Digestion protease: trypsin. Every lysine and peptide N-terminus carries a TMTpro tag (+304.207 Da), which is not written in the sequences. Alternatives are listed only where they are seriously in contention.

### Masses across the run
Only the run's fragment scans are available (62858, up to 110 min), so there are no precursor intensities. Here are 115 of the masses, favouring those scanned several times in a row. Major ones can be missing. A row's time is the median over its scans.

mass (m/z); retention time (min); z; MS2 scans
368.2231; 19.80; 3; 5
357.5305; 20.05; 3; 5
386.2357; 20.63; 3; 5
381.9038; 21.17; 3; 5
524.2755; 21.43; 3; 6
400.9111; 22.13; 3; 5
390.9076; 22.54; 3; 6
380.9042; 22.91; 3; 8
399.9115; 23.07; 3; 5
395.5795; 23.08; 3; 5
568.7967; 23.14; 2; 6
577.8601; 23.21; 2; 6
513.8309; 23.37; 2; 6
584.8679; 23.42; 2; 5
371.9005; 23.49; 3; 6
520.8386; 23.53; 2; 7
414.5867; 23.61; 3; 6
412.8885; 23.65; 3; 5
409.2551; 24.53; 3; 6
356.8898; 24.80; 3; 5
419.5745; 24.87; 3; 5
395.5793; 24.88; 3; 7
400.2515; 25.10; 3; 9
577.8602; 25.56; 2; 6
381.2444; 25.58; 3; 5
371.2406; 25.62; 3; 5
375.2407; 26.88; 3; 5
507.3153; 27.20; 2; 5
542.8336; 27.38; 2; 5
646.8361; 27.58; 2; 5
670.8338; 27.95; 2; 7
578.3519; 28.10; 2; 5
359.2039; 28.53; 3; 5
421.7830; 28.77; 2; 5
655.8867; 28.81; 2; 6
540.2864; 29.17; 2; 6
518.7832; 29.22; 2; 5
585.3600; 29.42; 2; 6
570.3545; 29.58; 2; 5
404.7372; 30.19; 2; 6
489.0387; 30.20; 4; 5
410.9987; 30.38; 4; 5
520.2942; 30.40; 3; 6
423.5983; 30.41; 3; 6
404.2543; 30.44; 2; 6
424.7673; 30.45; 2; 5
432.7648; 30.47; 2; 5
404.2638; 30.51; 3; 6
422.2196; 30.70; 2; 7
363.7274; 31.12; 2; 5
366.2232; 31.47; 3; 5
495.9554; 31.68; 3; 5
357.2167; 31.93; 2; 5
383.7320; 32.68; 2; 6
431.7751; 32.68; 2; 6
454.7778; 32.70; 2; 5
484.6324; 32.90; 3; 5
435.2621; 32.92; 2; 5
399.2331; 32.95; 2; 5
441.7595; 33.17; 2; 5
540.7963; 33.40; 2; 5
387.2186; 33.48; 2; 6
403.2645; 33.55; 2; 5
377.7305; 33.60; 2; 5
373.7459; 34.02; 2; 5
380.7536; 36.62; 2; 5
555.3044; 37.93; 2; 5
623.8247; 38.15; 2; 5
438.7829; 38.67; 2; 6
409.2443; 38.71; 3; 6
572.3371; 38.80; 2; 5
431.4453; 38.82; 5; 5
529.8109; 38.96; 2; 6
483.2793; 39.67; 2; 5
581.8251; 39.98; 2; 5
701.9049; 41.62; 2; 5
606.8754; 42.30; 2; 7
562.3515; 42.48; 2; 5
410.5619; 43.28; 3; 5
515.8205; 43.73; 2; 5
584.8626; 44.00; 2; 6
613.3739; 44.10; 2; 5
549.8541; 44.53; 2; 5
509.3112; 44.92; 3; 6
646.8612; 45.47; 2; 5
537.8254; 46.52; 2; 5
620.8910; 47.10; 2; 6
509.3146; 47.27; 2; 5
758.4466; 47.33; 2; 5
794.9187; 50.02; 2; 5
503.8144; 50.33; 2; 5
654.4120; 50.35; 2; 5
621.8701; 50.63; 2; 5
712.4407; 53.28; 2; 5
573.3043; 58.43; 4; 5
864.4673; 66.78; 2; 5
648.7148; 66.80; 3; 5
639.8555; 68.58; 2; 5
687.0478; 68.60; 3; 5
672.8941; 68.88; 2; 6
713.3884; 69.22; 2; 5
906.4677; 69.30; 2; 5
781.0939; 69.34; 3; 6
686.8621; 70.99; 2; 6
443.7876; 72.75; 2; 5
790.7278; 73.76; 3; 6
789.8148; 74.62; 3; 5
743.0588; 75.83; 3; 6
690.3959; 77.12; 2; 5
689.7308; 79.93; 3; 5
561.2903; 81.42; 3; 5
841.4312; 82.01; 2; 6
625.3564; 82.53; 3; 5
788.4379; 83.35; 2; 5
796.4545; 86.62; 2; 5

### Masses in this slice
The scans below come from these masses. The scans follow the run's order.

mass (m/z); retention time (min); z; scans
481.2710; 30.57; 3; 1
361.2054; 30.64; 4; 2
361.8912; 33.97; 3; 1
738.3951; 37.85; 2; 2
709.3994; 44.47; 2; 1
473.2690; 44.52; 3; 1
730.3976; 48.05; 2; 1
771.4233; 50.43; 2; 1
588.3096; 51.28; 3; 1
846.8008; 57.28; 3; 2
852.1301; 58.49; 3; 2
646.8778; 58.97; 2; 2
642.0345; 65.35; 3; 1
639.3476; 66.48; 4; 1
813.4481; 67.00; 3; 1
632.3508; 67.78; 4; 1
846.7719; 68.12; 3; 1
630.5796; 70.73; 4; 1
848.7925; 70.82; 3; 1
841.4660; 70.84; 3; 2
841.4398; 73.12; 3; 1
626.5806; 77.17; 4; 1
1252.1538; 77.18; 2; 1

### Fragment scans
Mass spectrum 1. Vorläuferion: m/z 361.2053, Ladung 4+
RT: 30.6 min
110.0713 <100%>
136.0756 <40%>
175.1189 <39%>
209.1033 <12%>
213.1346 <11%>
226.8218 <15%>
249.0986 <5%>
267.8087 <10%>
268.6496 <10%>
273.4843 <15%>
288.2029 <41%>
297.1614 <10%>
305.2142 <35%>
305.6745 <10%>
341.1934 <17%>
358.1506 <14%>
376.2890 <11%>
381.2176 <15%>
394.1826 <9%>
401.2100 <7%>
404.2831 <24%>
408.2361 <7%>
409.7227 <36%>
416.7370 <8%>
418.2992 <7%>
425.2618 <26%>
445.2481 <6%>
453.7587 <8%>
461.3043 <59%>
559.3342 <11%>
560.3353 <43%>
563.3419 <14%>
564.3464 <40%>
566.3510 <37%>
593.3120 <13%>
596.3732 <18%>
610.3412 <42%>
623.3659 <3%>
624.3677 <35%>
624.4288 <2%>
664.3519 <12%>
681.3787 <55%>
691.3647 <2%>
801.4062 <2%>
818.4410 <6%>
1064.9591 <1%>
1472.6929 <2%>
Candidates, best first:
1. VGYHAGQHIR [0.99]
Labelled peaks:
* 110.0713 = Imm-H
* 461.3043 = b2
* 681.3787 = y6
* 610.3412 = y5
* 288.2029 = y2
* 136.0756 = Imm-Y
* 175.1189 = y1
* 409.7227 = y7^2
* 305.2142 = whole tag
* 624.3677 = b3
* 425.2618 = y3
* 404.2831 = b1
* 596.3732 = a3
* 341.1934 = y6^2
* 273.4843 = y7^3
* 381.2176 = b4^2
* 358.1506 = int. GYH
* 593.3120 = y5-17
* 664.3519 = y6-17
* 209.1033 = int. HA
* 213.1346 = y3^2
* 376.2890 = a1
* 305.6745 = y5^2
* 297.1614 = y5-17^2
* 268.6496 = y4-17^2
* 394.1826 = int. HAGQ
* 416.7370 = b5^2
* 401.2100 = y7-17^2
* 408.2361 = y3-17
* 818.4410 = y7
* 445.2481 = b6^2
* 801.4062 = y7-17

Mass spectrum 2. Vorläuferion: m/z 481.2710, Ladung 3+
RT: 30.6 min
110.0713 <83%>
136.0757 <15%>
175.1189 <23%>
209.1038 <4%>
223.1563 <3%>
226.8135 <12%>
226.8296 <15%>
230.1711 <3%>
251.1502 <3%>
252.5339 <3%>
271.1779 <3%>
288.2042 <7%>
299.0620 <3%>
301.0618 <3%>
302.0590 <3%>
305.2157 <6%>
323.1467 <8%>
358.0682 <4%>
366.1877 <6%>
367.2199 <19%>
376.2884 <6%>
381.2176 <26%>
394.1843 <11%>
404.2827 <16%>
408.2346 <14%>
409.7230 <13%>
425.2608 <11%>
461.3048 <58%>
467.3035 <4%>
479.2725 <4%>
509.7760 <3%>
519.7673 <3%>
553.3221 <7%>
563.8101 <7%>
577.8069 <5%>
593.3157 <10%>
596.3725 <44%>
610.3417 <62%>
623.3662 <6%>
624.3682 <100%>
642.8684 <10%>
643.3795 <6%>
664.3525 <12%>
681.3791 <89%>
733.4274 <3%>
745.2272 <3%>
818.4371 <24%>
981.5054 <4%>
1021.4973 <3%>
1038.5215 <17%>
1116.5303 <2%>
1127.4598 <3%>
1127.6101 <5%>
Same neutral mass as scan 1, in a different charge state and at about the same time. Shared peaks include scan 1's b4^2, y1, y2, y3, y5, y6, y7 and y7^2.
Candidates, best first:
1. VGYHAGQHIR [0.99]
Labelled peaks:
* 624.3682 = b3
* 681.3791 = y6
* 110.0713 = Imm-H
* 610.3417 = y5
* 461.3048 = b2
* 596.3725 = a3
* 381.2176 = b4^2
* 818.4371 = y7
* 175.1189 = y1
* 1038.5215 = y9
* 404.2827 = b1
* 136.0757 = Imm-Y
* 408.2346 = y3-17
* 409.7230 = y7^2
* 664.3525 = y6-17
* 425.2608 = y3
* 394.1843 = int. HAGQ
* 593.3157 = y5-17
* 323.1467 = int. GQH
* 553.3221 = y4
* 288.2042 = y2
* 305.2157 = whole tag
* 376.2884 = a1
* 577.8069 = b8^2
* 981.5054 = y8
* 209.1038 = int. HA
* 519.7673 = y9^2
* 271.1779 = y2-17
* 1021.4973 = y9-17
* 251.1502 = int. HI
* 223.1563 = int. HI-28

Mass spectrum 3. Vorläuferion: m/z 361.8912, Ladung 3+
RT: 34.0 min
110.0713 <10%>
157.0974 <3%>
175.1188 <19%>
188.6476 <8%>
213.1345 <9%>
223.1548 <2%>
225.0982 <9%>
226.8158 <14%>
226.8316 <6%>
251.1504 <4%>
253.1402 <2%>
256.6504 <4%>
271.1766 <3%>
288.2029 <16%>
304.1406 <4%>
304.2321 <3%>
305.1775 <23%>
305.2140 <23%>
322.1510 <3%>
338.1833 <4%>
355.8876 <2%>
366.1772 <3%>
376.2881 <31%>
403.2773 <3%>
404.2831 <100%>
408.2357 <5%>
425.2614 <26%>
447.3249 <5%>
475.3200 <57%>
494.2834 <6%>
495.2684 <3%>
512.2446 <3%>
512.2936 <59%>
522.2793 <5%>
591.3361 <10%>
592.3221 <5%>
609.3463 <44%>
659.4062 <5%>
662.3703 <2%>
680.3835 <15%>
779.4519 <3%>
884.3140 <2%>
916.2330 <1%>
Candidates, best first:
1. VAPSHLR [0.99]
Labelled peaks:
* 404.2831 = b1
* 512.2936 = y4
* 475.3200 = b2
* 609.3463 = y5
* 376.2881 = a1
* 425.2614 = y3
* 305.2140 = whole tag
* 305.1775 = y5^2
* 175.1188 = y1
* 288.2029 = y2
* 680.3835 = y6
* 110.0713 = Imm-H
* 591.3361 = y5-18
* 213.1345 = y3^2
* 225.0982 = int. SH
* 494.2834 = y4-18
* 408.2357 = y3-17
* 659.4062 = b4
* 447.3249 = a2
* 592.3221 = y5-17
* 338.1833 = int. SHL
* 251.1504 = int. HL
* 256.6504 = y4^2
* 304.1406 = int. PSH-18
* 322.1510 = int. PSH
* 495.2684 = y4-17
* 271.1766 = y2-17
* 355.8876 = precursor-18^3
* 223.1548 = int. HL-28
* 662.3703 = y6-18

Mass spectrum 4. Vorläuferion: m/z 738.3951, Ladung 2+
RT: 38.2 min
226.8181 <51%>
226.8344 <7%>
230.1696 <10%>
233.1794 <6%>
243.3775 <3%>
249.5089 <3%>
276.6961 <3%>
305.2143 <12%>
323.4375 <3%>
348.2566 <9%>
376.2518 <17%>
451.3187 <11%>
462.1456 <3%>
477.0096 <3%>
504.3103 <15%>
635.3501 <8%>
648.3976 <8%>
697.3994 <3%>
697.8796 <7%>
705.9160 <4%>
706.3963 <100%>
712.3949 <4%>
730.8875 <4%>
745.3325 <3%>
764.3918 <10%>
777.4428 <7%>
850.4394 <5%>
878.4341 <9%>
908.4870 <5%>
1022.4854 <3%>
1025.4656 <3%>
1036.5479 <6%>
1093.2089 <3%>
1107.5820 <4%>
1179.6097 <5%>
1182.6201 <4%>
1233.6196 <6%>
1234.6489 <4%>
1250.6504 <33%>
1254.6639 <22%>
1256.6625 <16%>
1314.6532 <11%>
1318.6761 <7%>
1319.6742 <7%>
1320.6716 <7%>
Candidates, best first:
1. AQMENM[Oxidation]K [0.99]
Labelled peaks:
* 706.3963 = precursor-64^2
* 376.2518 = b1
* 504.3103 = b2
* 305.2143 = whole tag
* 451.3187 = y1
* 764.3918 = b4
* 878.4341 = b5
* 348.2566 = a1
* 635.3501 = b3
* 648.3976 = y3-64
* 777.4428 = y4-64
* 850.4394 = a5
* 908.4870 = y5-64
* 712.3949 = y3
* 1025.4656 = b6

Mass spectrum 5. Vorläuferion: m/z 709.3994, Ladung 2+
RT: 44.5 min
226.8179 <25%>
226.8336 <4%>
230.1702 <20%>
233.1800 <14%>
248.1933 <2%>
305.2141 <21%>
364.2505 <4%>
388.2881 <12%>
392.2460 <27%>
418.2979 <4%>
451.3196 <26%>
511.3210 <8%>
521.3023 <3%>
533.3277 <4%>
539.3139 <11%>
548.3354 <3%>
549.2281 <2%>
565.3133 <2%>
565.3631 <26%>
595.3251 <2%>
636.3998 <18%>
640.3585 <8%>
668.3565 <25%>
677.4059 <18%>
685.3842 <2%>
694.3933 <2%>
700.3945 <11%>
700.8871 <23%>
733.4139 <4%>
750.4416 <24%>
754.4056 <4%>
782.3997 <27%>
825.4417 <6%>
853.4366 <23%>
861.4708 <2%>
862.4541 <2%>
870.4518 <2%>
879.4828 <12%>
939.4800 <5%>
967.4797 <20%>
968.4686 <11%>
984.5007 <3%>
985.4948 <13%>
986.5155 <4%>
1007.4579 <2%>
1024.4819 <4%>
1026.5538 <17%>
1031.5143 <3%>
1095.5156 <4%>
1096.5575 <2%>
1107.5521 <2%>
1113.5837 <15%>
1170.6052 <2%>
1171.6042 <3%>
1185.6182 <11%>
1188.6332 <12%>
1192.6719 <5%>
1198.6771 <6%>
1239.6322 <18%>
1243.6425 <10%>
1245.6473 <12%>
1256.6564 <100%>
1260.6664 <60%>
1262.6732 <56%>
Candidates, best first:
1. SFENANK [0.99]
Labelled peaks:
* 392.2460 = b1
* 782.3997 = b4
* 565.3631 = y2
* 451.3196 = y1
* 668.3565 = b3
* 750.4416 = y4
* 700.8871 = precursor-17^2
* 853.4366 = b5
* 305.2141 = whole tag
* 967.4797 = b6
* 636.3998 = y3
* 1026.5538 = y6
* 879.4828 = y5
* 700.3945 = precursor-18^2
* 539.3139 = b2
* 640.3585 = a3
* 511.3210 = a2
* 825.4417 = a5
* 939.4800 = a6
* 754.4056 = a4
* 364.2505 = a1
* 733.4139 = y4-17
* 548.3354 = y2-17
* 521.3023 = b2-18
* 861.4708 = y5-18
* 862.4541 = y5-17

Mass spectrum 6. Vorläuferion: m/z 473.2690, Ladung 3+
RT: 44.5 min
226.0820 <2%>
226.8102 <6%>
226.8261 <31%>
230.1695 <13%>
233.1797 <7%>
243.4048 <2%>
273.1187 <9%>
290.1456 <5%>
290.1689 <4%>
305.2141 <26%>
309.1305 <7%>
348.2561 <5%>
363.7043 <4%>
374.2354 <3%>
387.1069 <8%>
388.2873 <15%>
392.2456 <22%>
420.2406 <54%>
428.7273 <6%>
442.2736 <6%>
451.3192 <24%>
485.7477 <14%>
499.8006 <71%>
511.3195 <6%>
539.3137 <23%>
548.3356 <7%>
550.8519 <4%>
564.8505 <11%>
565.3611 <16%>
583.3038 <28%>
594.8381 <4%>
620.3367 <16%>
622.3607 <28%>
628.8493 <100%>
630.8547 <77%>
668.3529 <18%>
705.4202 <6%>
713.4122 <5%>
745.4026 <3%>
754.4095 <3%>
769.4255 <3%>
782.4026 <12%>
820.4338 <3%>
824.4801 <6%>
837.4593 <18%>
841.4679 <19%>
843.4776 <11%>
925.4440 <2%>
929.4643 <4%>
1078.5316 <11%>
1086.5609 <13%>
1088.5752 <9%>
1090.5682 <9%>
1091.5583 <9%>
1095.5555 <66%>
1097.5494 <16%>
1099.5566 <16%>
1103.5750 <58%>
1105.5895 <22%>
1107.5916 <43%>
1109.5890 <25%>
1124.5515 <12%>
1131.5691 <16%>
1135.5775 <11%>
The same neutral mass as scan 5, in a different charge state and at about the same time. Shared peaks include scan 5's b1, b2, b3, b4, y1 and y2.
Candidates, best first:
1. SFENANK [0.90]
Labelled peaks:
* 305.2141 = whole tag
* 451.3192 = y1
* 539.3137 = b2
* 392.2456 = b1
* 668.3529 = b3
* 565.3611 = y2
* 782.4026 = b4
* 548.3356 = y2-17
* 511.3195 = a2

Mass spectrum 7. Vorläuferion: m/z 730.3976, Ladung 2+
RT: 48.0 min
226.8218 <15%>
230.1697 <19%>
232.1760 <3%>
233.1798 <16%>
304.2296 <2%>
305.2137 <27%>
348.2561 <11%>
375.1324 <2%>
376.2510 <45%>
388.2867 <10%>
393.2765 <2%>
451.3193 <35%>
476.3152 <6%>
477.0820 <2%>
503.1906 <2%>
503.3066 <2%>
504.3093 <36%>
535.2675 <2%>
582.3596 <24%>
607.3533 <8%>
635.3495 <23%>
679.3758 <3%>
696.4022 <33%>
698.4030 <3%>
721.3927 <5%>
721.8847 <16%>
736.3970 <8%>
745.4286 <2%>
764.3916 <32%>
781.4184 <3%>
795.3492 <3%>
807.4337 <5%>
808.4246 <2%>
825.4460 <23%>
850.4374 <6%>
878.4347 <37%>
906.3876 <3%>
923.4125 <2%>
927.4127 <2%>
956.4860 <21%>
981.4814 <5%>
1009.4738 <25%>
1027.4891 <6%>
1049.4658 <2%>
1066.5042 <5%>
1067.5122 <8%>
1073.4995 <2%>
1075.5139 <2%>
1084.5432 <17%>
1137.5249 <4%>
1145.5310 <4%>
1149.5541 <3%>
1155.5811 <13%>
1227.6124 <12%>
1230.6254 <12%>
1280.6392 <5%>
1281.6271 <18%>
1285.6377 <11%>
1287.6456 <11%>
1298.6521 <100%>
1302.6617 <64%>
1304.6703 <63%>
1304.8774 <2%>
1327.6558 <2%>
Compared with scan 4, this peptide measures about 15.99 Da lighter. Recurring here: that scan's b1, b2, b3, b4, b5 and y1. Shifted by that mass: scan 4's b6 to 1009.4738, y3 to 696.4022.
Candidates, best first:
1. AQMENMK [0.99]
Labelled peaks:
* 376.2510 = b1
* 878.4347 = b5
* 504.3093 = b2
* 451.3193 = y1
* 696.4022 = y3
* 764.3916 = b4
* 305.2137 = whole tag
* 1009.4738 = b6
* 582.3596 = y2
* 635.3495 = b3
* 825.4460 = y4
* 956.4860 = y5
* 1084.5432 = y6
* 721.8847 = precursor-17^2
* 348.2561 = a1
* 607.3533 = a3
* 1067.5122 = y6-17
* 736.3970 = a4
* 850.4374 = a5
* 476.3152 = a2
* 981.4814 = a6
* 807.4337 = y4-18
* 721.3927 = precursor-18^2
* 679.3758 = y3-17
* 375.1324 = int. MEN
* 808.4246 = y4-17
* 503.1906 = int. QMEN

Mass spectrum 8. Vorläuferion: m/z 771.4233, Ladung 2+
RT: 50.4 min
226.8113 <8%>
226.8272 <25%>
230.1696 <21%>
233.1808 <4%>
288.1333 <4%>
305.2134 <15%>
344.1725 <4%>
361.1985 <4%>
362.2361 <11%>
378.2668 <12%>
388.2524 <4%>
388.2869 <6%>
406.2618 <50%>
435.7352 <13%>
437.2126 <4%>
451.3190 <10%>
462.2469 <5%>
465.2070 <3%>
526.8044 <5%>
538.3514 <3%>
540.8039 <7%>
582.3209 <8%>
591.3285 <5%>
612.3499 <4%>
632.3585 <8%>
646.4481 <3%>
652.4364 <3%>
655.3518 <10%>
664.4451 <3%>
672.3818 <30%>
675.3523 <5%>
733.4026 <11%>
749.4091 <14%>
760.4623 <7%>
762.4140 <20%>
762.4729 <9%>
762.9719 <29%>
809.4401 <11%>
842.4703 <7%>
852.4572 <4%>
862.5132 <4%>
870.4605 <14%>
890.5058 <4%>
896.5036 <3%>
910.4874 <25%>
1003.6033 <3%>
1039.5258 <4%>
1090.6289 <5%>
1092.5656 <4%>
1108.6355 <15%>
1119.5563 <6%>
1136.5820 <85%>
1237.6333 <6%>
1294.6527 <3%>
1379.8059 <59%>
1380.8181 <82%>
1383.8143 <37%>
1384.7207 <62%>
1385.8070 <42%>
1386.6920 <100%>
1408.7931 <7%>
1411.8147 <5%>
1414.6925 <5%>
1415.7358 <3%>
Candidates, best first:
1. TPETHPLTWR [0.99]
Labelled peaks:
* 1136.5820 = y9
* 406.2618 = b1
* 672.3818 = y5
* 910.4874 = y7
* 762.4140 = precursor-18^2
* 305.2134 = whole tag
* 870.4605 = b5
* 435.7352 = b5^2
* 378.2668 = a1
* 733.4026 = b4
* 809.4401 = y6
* 655.3518 = y5-17
* 632.3585 = b3
* 582.3209 = b8-18^2
* 540.8039 = b7^2
* 842.4703 = a5
* 1119.5563 = y9-17
* 591.3285 = b8^2
* 462.2469 = y3
* 361.1985 = y2
* 852.4572 = b5-18
* 1039.5258 = y8
* 344.1725 = y2-17
* 465.2070 = int. PETH

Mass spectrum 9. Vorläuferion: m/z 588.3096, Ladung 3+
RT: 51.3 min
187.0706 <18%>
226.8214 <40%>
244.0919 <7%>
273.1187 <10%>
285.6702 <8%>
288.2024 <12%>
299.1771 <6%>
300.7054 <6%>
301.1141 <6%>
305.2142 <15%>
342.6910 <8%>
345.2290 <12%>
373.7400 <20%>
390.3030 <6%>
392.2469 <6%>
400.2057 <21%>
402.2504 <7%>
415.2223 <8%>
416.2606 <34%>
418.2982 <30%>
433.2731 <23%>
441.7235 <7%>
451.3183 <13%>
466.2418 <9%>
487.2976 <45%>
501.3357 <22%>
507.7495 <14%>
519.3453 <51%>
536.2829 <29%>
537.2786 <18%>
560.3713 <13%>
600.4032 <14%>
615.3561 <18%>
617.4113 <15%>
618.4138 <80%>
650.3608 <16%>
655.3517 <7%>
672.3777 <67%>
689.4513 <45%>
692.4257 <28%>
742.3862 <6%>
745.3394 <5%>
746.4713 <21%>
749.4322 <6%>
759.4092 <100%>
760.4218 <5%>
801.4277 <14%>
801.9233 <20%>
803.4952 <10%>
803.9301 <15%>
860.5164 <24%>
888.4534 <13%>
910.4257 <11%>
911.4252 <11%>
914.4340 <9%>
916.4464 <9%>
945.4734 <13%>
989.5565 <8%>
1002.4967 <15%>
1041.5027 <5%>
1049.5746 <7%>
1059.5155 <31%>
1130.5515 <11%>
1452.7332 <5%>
Candidates, best first:
1. QHNDTNVLAFGSR [0.90]
Labelled peaks:
* 433.2731 = b1
* 400.2057 = b4^2
* 537.2786 = y5
* 650.3608 = y6
* 305.2142 = whole tag
* 507.7495 = b6^2
* 466.2418 = y4
* 285.6702 = b2^2
* 342.6910 = b3^2
* 441.7235 = b5-18^2
* 742.3862 = b11-18^2
* 749.4322 = y7

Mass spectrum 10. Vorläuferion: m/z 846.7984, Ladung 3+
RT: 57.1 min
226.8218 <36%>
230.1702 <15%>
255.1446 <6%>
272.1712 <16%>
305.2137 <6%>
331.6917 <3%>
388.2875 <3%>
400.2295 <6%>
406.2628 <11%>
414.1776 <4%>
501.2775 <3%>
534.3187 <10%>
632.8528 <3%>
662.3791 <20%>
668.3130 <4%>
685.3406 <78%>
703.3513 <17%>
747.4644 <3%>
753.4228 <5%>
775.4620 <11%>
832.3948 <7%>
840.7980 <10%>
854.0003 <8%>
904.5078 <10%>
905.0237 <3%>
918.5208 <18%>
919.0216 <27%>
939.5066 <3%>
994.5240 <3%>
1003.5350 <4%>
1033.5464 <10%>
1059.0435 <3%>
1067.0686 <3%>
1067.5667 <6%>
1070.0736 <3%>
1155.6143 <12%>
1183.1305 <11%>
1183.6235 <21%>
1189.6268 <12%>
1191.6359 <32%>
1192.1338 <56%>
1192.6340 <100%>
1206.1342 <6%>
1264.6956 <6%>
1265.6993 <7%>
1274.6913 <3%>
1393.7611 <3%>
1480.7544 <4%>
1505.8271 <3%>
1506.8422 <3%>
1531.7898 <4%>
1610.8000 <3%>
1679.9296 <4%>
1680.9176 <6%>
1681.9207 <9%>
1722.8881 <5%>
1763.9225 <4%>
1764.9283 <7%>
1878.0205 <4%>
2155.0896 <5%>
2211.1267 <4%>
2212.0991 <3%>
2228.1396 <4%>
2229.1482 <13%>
Candidates, best first:
1. TQQIEELQKEW[Oxidation]TQPR [0.90]
Labelled peaks:
* 685.3406 = y5-18
* 919.0216 = b10^2 isotope
* 662.3791 = b3
* 918.5208 = b10^2
* 703.3513 = y5
* 272.1712 = y2
* 406.2628 = b1
* 775.4620 = b4
* 1033.5464 = b6
* 904.5078 = b5
* 840.7980 = precursor-18^3
* 534.3187 = b2
* 854.0003 = b9^2
* 1764.9283 = y11 isotope
* 832.3948 = y6
* 1265.6993 = y7 isotope
* 400.2295 = y3
* 305.2137 = whole tag
* 1067.5667 = y14^2 isotope
* 1264.6956 = y7
* 255.1446 = y2-17
* 753.4228 = y9^2
* 1763.9225 = y11
* 1274.6913 = b8
* 994.5240 = y13-17^2
* 747.4644 = a4
* 1506.8422 = y9 isotope
* 1067.0686 = y14^2
* 1505.8271 = y9
* 632.8528 = y7^2
* 1070.0736 = b12^2
* 501.2775 = y4

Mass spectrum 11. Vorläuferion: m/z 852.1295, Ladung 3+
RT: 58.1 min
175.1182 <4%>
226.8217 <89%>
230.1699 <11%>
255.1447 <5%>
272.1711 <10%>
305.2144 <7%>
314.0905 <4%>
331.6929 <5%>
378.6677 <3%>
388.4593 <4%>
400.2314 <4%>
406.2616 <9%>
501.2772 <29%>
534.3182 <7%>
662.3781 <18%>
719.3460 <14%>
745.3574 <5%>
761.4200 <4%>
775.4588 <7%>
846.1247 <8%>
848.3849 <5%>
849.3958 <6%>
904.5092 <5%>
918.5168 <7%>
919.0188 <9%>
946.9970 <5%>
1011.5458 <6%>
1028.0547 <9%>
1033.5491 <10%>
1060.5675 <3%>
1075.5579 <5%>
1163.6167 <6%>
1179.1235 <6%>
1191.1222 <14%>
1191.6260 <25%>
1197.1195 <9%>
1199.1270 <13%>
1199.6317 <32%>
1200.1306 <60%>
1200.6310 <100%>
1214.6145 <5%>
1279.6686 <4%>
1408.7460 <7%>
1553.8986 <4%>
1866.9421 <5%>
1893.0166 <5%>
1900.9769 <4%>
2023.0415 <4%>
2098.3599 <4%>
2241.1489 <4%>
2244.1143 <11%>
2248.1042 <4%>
Compared with scan 10, the neutral mass is about 15.99 Da heavier. Shared peaks include scan 10's b3, b4, b5, b6, b10^2, y2, y3 and y4. Shifted by that mass, divided by the ion's charge: scan 10's y5 to 719.3460, y6 to 848.3849, y9^2 to 761.4200.
Candidates, best first:
1. TQQIEELQKEW[Dioxidation]TQPR [0.90]
Labelled peaks:
* 501.2772 = y4
* 662.3781 = b3
* 719.3460 = y5
* 1033.5491 = b6
* 272.1711 = y2
* 919.0188 = b10^2 isotope
* 406.2616 = b1
* 846.1247 = precursor-18^3
* 305.2144 = whole tag
* 534.3182 = b2
* 1408.7460 = y8
* 918.5168 = b10^2
* 775.4588 = b4
* 848.3849 = y6
* 255.1447 = y2-17
* 904.5092 = b5
* 1893.0166 = y12
* 946.9970 = y12^2
* 175.1182 = y1
* 761.4200 = y9^2
* 400.2314 = y3

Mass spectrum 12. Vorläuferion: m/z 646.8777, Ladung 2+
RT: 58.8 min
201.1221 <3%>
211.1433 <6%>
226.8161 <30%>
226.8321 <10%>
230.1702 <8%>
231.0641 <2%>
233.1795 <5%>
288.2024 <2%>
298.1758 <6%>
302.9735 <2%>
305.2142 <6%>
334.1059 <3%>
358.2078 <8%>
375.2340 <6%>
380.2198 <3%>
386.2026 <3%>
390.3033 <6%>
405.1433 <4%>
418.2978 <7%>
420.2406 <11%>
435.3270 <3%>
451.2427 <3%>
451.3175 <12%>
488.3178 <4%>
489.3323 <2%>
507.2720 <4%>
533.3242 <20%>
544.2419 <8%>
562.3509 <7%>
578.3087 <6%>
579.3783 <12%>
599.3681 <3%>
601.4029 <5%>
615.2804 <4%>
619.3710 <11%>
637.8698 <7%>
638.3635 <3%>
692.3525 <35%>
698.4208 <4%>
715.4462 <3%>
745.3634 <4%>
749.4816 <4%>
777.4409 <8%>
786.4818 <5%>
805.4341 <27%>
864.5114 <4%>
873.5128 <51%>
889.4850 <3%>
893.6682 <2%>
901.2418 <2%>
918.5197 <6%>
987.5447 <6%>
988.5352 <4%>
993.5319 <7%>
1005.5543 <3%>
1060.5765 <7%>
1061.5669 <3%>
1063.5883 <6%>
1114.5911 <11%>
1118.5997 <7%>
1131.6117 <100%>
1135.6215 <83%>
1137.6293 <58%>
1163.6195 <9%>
Candidates, best first:
1. DSANIISIR [0.99]
Labelled peaks:
* 873.5128 = y8
* 692.3525 = b4
* 805.4341 = b5
* 420.2406 = b1
* 777.4409 = a5
* 358.2078 = y3-17
* 637.8698 = precursor-18^2
* 305.2142 = whole tag
* 918.5197 = b6
* 578.3087 = b3
* 987.5447 = b7-18
* 375.2340 = y3
* 601.4029 = y5
* 786.4818 = y7
* 698.4208 = y6-17
* 507.2720 = b2
* 488.3178 = y4
* 715.4462 = y6
* 386.2026 = int. SANI
* 1005.5543 = b7
* 638.3635 = precursor-17^2
* 288.2024 = y2

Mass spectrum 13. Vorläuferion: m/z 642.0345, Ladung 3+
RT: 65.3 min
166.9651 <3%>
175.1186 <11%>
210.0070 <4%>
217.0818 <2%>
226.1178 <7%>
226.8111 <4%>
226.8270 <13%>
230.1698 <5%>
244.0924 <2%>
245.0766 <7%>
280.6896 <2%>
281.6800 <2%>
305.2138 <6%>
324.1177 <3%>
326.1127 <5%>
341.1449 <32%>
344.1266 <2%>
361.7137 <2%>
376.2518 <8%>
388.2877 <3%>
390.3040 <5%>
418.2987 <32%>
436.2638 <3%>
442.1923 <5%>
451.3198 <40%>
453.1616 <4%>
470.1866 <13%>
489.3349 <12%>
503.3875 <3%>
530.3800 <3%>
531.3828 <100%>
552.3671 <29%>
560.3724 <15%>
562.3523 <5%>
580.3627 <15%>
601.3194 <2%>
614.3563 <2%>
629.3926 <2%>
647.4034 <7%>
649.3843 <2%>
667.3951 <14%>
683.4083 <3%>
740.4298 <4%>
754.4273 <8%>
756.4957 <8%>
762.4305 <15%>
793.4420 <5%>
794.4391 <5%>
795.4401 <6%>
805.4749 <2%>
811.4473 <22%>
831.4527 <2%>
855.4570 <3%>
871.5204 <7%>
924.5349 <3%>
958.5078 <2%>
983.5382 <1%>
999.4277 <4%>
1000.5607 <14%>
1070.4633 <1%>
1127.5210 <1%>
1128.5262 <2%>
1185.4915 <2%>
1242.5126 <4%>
Candidates, best first:
1. IIPQDELGSSEK [0.99]
Labelled peaks:
* 531.3828 = b2
* 451.3198 = y1
* 418.2987 = b1
* 341.1449 = int. PQD
* 811.4473 = y5
* 580.3627 = y2
* 667.3951 = y3
* 1000.5607 = b6
* 470.1866 = int. PQDE
* 754.4273 = y4
* 756.4957 = b4
* 871.5204 = b5
* 226.1178 = int. PQ
* 245.0766 = int. DE
* 305.2138 = whole tag
* 390.3040 = a1
* 793.4420 = y5-18
* 562.3523 = y2-18
* 503.3875 = a2
* 924.5349 = y6
* 244.0924 = int. QD
* 281.6800 = y2-18^2
* 217.0818 = int. SE
* 649.3843 = y3-18
* 983.5382 = b6-17

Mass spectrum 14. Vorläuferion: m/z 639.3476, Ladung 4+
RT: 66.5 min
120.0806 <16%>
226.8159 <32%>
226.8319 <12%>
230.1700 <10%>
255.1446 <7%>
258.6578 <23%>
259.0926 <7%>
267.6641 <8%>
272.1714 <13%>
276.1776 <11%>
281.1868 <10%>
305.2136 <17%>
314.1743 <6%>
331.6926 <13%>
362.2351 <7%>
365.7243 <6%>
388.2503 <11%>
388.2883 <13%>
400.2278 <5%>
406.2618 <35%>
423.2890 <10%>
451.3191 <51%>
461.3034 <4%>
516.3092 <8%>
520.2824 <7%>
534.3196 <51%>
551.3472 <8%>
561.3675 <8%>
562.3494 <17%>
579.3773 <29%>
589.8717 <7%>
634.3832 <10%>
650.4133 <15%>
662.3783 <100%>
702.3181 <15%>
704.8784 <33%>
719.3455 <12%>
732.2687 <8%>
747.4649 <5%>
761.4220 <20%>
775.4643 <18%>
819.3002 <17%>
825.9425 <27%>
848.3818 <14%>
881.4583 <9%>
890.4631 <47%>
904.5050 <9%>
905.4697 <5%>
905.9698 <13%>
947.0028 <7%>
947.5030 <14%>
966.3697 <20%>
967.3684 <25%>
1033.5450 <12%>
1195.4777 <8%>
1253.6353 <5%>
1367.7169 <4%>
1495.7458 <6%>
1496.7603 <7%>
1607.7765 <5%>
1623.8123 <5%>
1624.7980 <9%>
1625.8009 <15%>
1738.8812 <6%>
Same neutral mass as scan 11, at another charge, but 8 min later. The peaks in common include that scan's b5, b6, y2, y3, y5, y6, y9^2 and y12^2.
Candidates, best first:
1. TQQIEELQKEW[Dioxidation]TQPR [0.90]
Labelled peaks:
* 662.3783 = b3
* 534.3196 = b2
* 890.4631 = y11^2
* 406.2618 = b1
* 704.8784 = y8^2
* 825.9425 = y10^2
* 761.4220 = y9^2
* 775.4643 = b4
* 305.2136 = whole tag
* 562.3494 = int. KE
* 702.3181 = y5-17
* 947.5030 = y12^2 isotope
* 848.3818 = y6
* 272.1714 = y2
* 719.3455 = y5
* 1033.5450 = b6
* 634.3832 = a3
* 881.4583 = y11-18^2
* 904.5050 = b5
* 516.3092 = b2-18
* 561.3675 = int. QK
* 259.0926 = int. EE
* 255.1446 = y2-17
* 947.0028 = y12^2
* 747.4649 = a4
* 400.2278 = y3

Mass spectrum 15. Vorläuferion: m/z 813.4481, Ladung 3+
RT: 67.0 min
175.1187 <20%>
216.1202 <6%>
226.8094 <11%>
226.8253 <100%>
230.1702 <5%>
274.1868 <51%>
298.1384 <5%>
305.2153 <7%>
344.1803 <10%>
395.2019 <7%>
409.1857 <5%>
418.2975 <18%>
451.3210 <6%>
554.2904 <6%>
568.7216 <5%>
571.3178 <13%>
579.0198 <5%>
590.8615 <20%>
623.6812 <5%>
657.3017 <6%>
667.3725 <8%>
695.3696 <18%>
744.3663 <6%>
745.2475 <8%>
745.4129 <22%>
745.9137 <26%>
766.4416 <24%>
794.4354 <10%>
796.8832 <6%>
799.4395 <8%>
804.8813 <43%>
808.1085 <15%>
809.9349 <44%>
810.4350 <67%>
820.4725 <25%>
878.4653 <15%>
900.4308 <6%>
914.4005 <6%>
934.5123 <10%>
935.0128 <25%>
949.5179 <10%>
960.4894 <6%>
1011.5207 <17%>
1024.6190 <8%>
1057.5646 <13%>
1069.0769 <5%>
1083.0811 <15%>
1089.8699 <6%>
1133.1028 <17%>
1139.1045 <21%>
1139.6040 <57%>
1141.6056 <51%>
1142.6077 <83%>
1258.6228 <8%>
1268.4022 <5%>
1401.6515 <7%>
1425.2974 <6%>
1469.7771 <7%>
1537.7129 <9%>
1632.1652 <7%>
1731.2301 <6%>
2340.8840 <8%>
Candidates, best first:
1. LTSVDEHGDRLNIIPAEVR [0.99]
Labelled peaks:
* 810.4350 = y14^2 isotope
* 274.1868 = y2
* 809.9349 = y14^2
* 745.9137 = y13^2 isotope
* 820.4725 = b5
* 745.4129 = y13^2
* 590.8615 = y10^2
* 175.1187 = y1
* 418.2975 = b1
* 1083.0811 = b17^2
* 571.3178 = y5
* 934.5123 = b14^2
* 949.5179 = b6
* 1024.6190 = y9
* 1258.6228 = b9
* 667.3725 = y6-17
* 305.2153 = whole tag
* 554.2904 = y5-17
* 298.1384 = int. PAE

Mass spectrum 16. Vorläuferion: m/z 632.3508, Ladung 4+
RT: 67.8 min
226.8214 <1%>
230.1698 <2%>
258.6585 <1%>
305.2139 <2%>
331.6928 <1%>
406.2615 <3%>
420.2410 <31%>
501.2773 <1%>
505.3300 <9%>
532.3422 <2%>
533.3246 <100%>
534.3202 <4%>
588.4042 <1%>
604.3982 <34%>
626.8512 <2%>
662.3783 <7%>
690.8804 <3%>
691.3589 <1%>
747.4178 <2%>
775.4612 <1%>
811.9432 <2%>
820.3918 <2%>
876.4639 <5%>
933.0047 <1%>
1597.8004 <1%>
Relative to scan 10, this peptide measures about 12.00 Da lighter. Recurring here: that scan's b1, b2, b3, b4 and y4. Shifted by that mass, divided by the ion's charge: scan 10's y6 to 820.3918, y7^2 to 626.8512, y9^2 to 747.4178.
Candidates, best first:
1. TQQIEELQKEW[Trp->Kynurenin]TQPR [0.90]
Labelled peaks:
* 662.3783 = b3
* 876.4639 = y11^2
* 534.3202 = b2
* 406.2615 = b1
* 690.8804 = y8^2
* 811.9432 = y10^2
* 626.8512 = y7^2
* 305.2139 = whole tag
* 747.4178 = y9^2
* 820.3918 = y6
* 775.4612 = b4
* 501.2773 = y4
* 933.0047 = y12^2

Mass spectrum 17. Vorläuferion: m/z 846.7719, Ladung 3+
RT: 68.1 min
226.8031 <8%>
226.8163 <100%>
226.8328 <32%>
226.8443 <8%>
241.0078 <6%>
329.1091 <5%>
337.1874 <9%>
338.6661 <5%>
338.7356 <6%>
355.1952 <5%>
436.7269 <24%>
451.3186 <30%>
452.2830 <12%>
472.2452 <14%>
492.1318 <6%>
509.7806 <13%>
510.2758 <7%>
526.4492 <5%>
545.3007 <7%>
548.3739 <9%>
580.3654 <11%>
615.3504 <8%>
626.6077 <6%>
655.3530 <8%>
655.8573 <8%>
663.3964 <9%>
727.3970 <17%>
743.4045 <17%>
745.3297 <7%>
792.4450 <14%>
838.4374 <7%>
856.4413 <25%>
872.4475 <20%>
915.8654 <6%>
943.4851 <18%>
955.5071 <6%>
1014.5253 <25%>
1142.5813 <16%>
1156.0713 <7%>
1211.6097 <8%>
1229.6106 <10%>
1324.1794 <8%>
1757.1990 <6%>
Candidates, best first:
1. FYQEAAQSPVGTVEM[Oxidation]EK [0.99]
Labelled peaks:
* 451.3186 = y1
* 1014.5253 = b6
* 856.4413 = y4
* 872.4475 = b4
* 943.4851 = b5
* 743.4045 = b3
* 727.3970 = y3
* 1142.5813 = b7
* 792.4450 = y4-64
* 452.2830 = b1
* 580.3654 = y2
* 1229.6106 = b8
* 663.3964 = y3-64
* 655.8573 = y9^2 isotope
* 1211.6097 = b8-18
* 615.3504 = b2
* 655.3530 = y9^2
* 838.4374 = y4-18
* 955.5071 = y5
* 355.1952 = y3-18^2

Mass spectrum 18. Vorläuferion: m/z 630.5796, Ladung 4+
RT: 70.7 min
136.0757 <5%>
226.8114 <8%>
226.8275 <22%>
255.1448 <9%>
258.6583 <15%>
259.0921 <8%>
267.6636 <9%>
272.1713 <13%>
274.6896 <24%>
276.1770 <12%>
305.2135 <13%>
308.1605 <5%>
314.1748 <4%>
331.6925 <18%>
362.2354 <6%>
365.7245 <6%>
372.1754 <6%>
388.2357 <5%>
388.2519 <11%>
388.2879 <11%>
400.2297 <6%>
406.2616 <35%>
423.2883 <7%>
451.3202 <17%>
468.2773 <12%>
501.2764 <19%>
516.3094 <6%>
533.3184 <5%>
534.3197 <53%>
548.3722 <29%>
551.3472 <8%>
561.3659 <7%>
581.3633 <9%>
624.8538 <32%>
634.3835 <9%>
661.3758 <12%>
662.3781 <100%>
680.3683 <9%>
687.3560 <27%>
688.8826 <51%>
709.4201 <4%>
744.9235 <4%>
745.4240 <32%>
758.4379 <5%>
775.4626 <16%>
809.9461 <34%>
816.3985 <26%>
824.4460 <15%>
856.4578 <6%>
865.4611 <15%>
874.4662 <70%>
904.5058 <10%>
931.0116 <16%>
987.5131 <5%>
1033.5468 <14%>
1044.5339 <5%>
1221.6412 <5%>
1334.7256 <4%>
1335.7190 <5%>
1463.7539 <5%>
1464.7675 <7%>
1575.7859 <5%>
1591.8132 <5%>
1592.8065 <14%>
Candidates, best first:
1. YLQDYGM[Oxidation]GPETPLGEPK [0.90]
Labelled peaks:
* 548.3722 = y2
* 274.6896 = y2^2
* 451.3202 = y1
* 824.4460 = b4
* 305.2135 = whole tag
* 468.2773 = b1
* 581.3633 = b2
* 136.0757 = Imm-Y
* 987.5131 = b5
* 1044.5339 = b6
* 709.4201 = b3
Probable second peptide in the scan: TQQIEELQKEWTQPR (4+), giving y2 272.1713, y3 400.2297, y4 501.2764, b2 534.3197, b3 662.3781, y5 687.3560, b4 775.4626, y6 816.3985, b5 904.5058, b6 1033.5468

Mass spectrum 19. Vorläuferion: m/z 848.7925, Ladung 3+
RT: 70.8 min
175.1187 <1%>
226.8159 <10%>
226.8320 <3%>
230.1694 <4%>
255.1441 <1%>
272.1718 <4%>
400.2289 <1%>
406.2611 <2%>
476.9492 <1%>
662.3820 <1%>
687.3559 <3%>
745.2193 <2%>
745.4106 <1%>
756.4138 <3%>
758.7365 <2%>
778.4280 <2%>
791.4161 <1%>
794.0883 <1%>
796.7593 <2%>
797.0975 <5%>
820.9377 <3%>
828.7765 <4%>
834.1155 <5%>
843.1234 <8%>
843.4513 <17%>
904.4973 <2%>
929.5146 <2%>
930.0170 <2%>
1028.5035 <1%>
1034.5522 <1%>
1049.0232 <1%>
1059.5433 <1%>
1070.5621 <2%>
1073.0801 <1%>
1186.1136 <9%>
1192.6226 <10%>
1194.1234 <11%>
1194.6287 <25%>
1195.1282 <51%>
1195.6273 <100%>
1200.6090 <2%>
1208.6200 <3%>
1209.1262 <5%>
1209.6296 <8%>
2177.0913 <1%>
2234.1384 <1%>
Candidates, best first:
1. TQQIEELQKEWTQPR with a sodium ion in place of a proton (+21.982 Da); the site is not settled [0.40]
2. none of these [0.60]
Labelled peaks:
* 843.4513 = precursor-17^3 isotope
* 843.1234 = precursor-17^3
* 272.1718 = y2
* 820.9377 = y10^2
* 756.4138 = y9^2
* 687.3559 = y5
* 904.4973 = b5
* 930.0170 = b10^2 isotope
* 929.5146 = b10^2
* 406.2611 = b1
* 175.1187 = y1
* 662.3820 = b3
* 255.1441 = y2-17
* 400.2289 = y3
* 1073.0801 = b12^2

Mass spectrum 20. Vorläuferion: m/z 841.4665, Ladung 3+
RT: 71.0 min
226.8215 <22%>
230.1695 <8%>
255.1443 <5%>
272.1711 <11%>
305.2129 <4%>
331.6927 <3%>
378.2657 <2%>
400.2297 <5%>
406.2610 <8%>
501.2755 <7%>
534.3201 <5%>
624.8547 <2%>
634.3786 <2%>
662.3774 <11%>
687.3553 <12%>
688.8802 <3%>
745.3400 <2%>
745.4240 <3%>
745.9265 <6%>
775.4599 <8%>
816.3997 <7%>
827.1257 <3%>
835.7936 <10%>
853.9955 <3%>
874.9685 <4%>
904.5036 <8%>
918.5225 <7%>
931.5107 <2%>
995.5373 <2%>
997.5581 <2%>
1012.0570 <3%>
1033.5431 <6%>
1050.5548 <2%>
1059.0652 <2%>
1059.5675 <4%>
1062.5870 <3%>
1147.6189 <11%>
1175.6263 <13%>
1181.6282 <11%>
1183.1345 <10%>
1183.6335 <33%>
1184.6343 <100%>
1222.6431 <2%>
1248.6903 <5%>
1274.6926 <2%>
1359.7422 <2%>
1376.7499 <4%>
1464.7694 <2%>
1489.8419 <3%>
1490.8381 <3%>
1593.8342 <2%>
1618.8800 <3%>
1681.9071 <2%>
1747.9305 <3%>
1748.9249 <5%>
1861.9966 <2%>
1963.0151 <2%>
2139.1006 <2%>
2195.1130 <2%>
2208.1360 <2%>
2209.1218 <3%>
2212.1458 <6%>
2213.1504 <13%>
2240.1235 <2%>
Relative to scan 16, the neutral mass is about 4.00 Da lighter. Shared peaks include that scan's b1, b2, b3, b4 and y4. Shifted by that mass, divided by the ion's charge: scan 16's y6 to 816.3997, y7^2 to 624.8547, y8^2 to 688.8802, y9^2 to 745.4240.
Candidates, best first:
1. TQQIEELQKEWTQPR [0.99]
Labelled peaks:
* 687.3553 = y5
* 662.3774 = b3
* 272.1711 = y2
* 835.7936 = precursor-17^3
* 904.5036 = b5
* 775.4599 = b4
* 406.2610 = b1
* 501.2755 = y4
* 918.5225 = b10^2
* 816.3997 = y6
* 1033.5431 = b6
* 745.9265 = y9^2 isotope
* 400.2297 = y3
* 255.1443 = y2-17
* 1748.9249 = y11 isotope
* 534.3201 = b2
* 1248.6903 = y7
* 1376.7499 = y8
* 1059.5675 = y14^2 isotope
* 305.2129 = whole tag
* 745.4240 = y9^2
* 1747.9305 = y11
* 688.8802 = y8^2
* 853.9955 = b9^2
* 1490.8381 = y9 isotope
* 1489.8419 = y9
* 1618.8800 = y10
* 1274.6926 = b8
* 1050.5548 = y14-17^2
* 1059.0652 = y14^2
* 634.3786 = a3
* 624.8547 = y7^2
* 378.2657 = a1
* 1359.7422 = y8-17

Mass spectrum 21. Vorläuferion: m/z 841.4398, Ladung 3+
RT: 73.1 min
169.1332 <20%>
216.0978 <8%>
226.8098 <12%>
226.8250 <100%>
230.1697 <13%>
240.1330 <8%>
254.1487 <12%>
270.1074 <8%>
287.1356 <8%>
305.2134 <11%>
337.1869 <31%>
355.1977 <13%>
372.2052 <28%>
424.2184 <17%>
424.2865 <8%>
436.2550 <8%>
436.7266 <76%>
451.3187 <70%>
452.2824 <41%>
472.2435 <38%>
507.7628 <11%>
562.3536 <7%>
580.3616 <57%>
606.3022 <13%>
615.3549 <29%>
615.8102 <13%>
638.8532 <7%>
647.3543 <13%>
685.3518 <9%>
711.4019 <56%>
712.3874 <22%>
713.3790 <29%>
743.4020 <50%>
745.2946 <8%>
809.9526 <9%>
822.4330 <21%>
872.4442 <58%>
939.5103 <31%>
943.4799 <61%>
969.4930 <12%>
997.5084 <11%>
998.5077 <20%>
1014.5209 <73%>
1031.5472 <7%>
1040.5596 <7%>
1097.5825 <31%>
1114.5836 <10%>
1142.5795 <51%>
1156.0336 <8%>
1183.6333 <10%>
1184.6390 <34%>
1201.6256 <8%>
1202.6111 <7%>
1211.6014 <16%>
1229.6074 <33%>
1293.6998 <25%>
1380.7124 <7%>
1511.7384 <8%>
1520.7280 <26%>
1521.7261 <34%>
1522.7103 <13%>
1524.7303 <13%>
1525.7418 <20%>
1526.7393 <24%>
Relative to scan 17, this peptide measures about 16.00 Da lighter. Recurring here: that scan's b3, b4, b5, b6, b7, b8, y1 and y2. Shifted by that mass, divided by the ion's charge: that scan's y3 to 711.4019, y5 to 939.5103, y9^2 to 647.3543.
Candidates, best first:
1. FYQEAAQSPVGTVEMEK [0.99]
Labelled peaks:
* 1014.5209 = b6
* 451.3187 = y1
* 943.4799 = b5
* 872.4442 = b4
* 580.3616 = y2
* 711.4019 = y3
* 1142.5795 = b7
* 743.4020 = b3
* 452.2824 = b1
* 1229.6074 = b8
* 939.5103 = y5
* 1097.5825 = y7
* 1293.6998 = y9
* 822.4330 = y4-18
* 1211.6014 = b8-18
* 647.3543 = y9^2
* 355.1977 = int. PVGT
* 254.1487 = int. PVG
* 305.2134 = whole tag
* 1114.5836 = a7
* 216.0978 = int. QS
* 287.1356 = int. AQS
* 424.2865 = a1
* 562.3536 = y2-18
* 1040.5596 = y6

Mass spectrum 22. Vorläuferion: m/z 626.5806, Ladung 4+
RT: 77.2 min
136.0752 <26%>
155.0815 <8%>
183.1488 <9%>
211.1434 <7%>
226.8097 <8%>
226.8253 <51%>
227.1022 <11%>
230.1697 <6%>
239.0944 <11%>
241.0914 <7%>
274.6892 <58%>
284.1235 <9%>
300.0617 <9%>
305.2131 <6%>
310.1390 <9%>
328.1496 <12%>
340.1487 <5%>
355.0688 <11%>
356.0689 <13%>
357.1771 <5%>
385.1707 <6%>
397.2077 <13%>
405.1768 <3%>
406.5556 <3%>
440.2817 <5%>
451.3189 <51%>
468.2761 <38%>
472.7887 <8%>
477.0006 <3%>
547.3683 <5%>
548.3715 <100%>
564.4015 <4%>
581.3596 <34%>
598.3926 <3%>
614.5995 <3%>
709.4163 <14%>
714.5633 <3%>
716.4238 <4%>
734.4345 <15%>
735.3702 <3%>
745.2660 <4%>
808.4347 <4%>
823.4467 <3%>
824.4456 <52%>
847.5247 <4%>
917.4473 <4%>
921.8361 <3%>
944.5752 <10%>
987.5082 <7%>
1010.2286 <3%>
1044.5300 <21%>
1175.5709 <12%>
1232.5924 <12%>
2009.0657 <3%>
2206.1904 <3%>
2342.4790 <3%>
Against scan 18, this peptide measures about 16.00 Da lighter. Shared peaks include that scan's b2, b3, b4, b5, b6, y1, y2 and y2^2.
Candidates, best first:
1. YLQDYGMGPETPLGEPK [0.99]
Labelled peaks:
* 548.3715 = y2
* 274.6892 = y2^2
* 824.4456 = b4
* 451.3189 = y1
* 468.2761 = b1
* 581.3596 = b2
* 136.0752 = Imm-Y
* 1044.5300 = b6
* 734.4345 = y4
* 709.4163 = b3
* 397.2077 = int. PLGE
* 1175.5709 = b7
* 1232.5924 = b8
* 328.1496 = int. PET
* 227.1022 = int. PE
* 944.5752 = y6
* 310.1390 = int. PET-18
* 284.1235 = int. GPE
* 183.1488 = int. PL-28
* 472.7887 = y6^2
* 155.0815 = int. GP
* 987.5082 = b5
* 211.1434 = int. PL
* 385.1707 = int. GPET
* 305.2131 = whole tag
* 440.2817 = a1
* 357.1771 = int. LQD
* 847.5247 = y5
* 716.4238 = y4-18

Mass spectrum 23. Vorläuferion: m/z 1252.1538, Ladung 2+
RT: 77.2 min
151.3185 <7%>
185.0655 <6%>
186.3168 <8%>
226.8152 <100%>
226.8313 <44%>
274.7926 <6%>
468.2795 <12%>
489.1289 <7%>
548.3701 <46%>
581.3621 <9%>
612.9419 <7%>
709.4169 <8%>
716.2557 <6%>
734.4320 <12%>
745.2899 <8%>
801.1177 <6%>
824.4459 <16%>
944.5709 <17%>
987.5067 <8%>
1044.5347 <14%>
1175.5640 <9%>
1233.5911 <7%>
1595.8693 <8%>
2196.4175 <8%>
Same neutral mass as scan 22, at another charge and at about the same time. The peaks in common include that scan's b3, b4, b5, b6, b7, y2, y4 and y6.
Candidates, best first:
1. YLQDYGMGPETPLGEPK [0.99]
Labelled peaks:
* 548.3701 = y2
* 944.5709 = y6
* 824.4459 = b4
* 1044.5347 = b6
* 468.2795 = b1
* 734.4320 = y4
* 1175.5640 = b7
* 581.3621 = b2
* 987.5067 = b5
* 709.4169 = b3

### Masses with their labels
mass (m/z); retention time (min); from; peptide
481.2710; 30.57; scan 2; VGYHAGQHIR
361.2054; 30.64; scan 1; VGYHAGQHIR
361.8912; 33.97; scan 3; VAPSHLR
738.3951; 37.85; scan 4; AQMENM[Oxidation]K
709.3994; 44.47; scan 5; SFENANK
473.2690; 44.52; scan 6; SFENANK
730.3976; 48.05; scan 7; AQMENMK
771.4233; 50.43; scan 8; TPETHPLTWR
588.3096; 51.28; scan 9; QHNDTNVLAFGSR
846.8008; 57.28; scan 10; TQQIEELQKEW[Oxidation]TQPR
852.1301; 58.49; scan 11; TQQIEELQKEW[Dioxidation]TQPR
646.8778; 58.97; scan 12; DSANIISIR
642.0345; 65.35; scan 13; IIPQDELGSSEK
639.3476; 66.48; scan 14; TQQIEELQKEW[Dioxidation]TQPR
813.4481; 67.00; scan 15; LTSVDEHGDRLNIIPAEVR
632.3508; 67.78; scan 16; TQQIEELQKEW[Trp->Kynurenin]TQPR
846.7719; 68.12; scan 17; FYQEAAQSPVGTVEM[Oxidation]EK
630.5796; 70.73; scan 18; YLQDYGM[Oxidation]GPETPLGEPK
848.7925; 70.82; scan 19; TQQIEELQKEWTQPR + a sodium ion in place of a proton (+21.982 Da) (site open) (only a guess)
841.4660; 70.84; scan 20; TQQIEELQKEWTQPR
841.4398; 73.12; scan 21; FYQEAAQSPVGTVEMEK
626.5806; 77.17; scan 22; YLQDYGMGPETPLGEPK
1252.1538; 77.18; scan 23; YLQDYGMGPETPLGEPK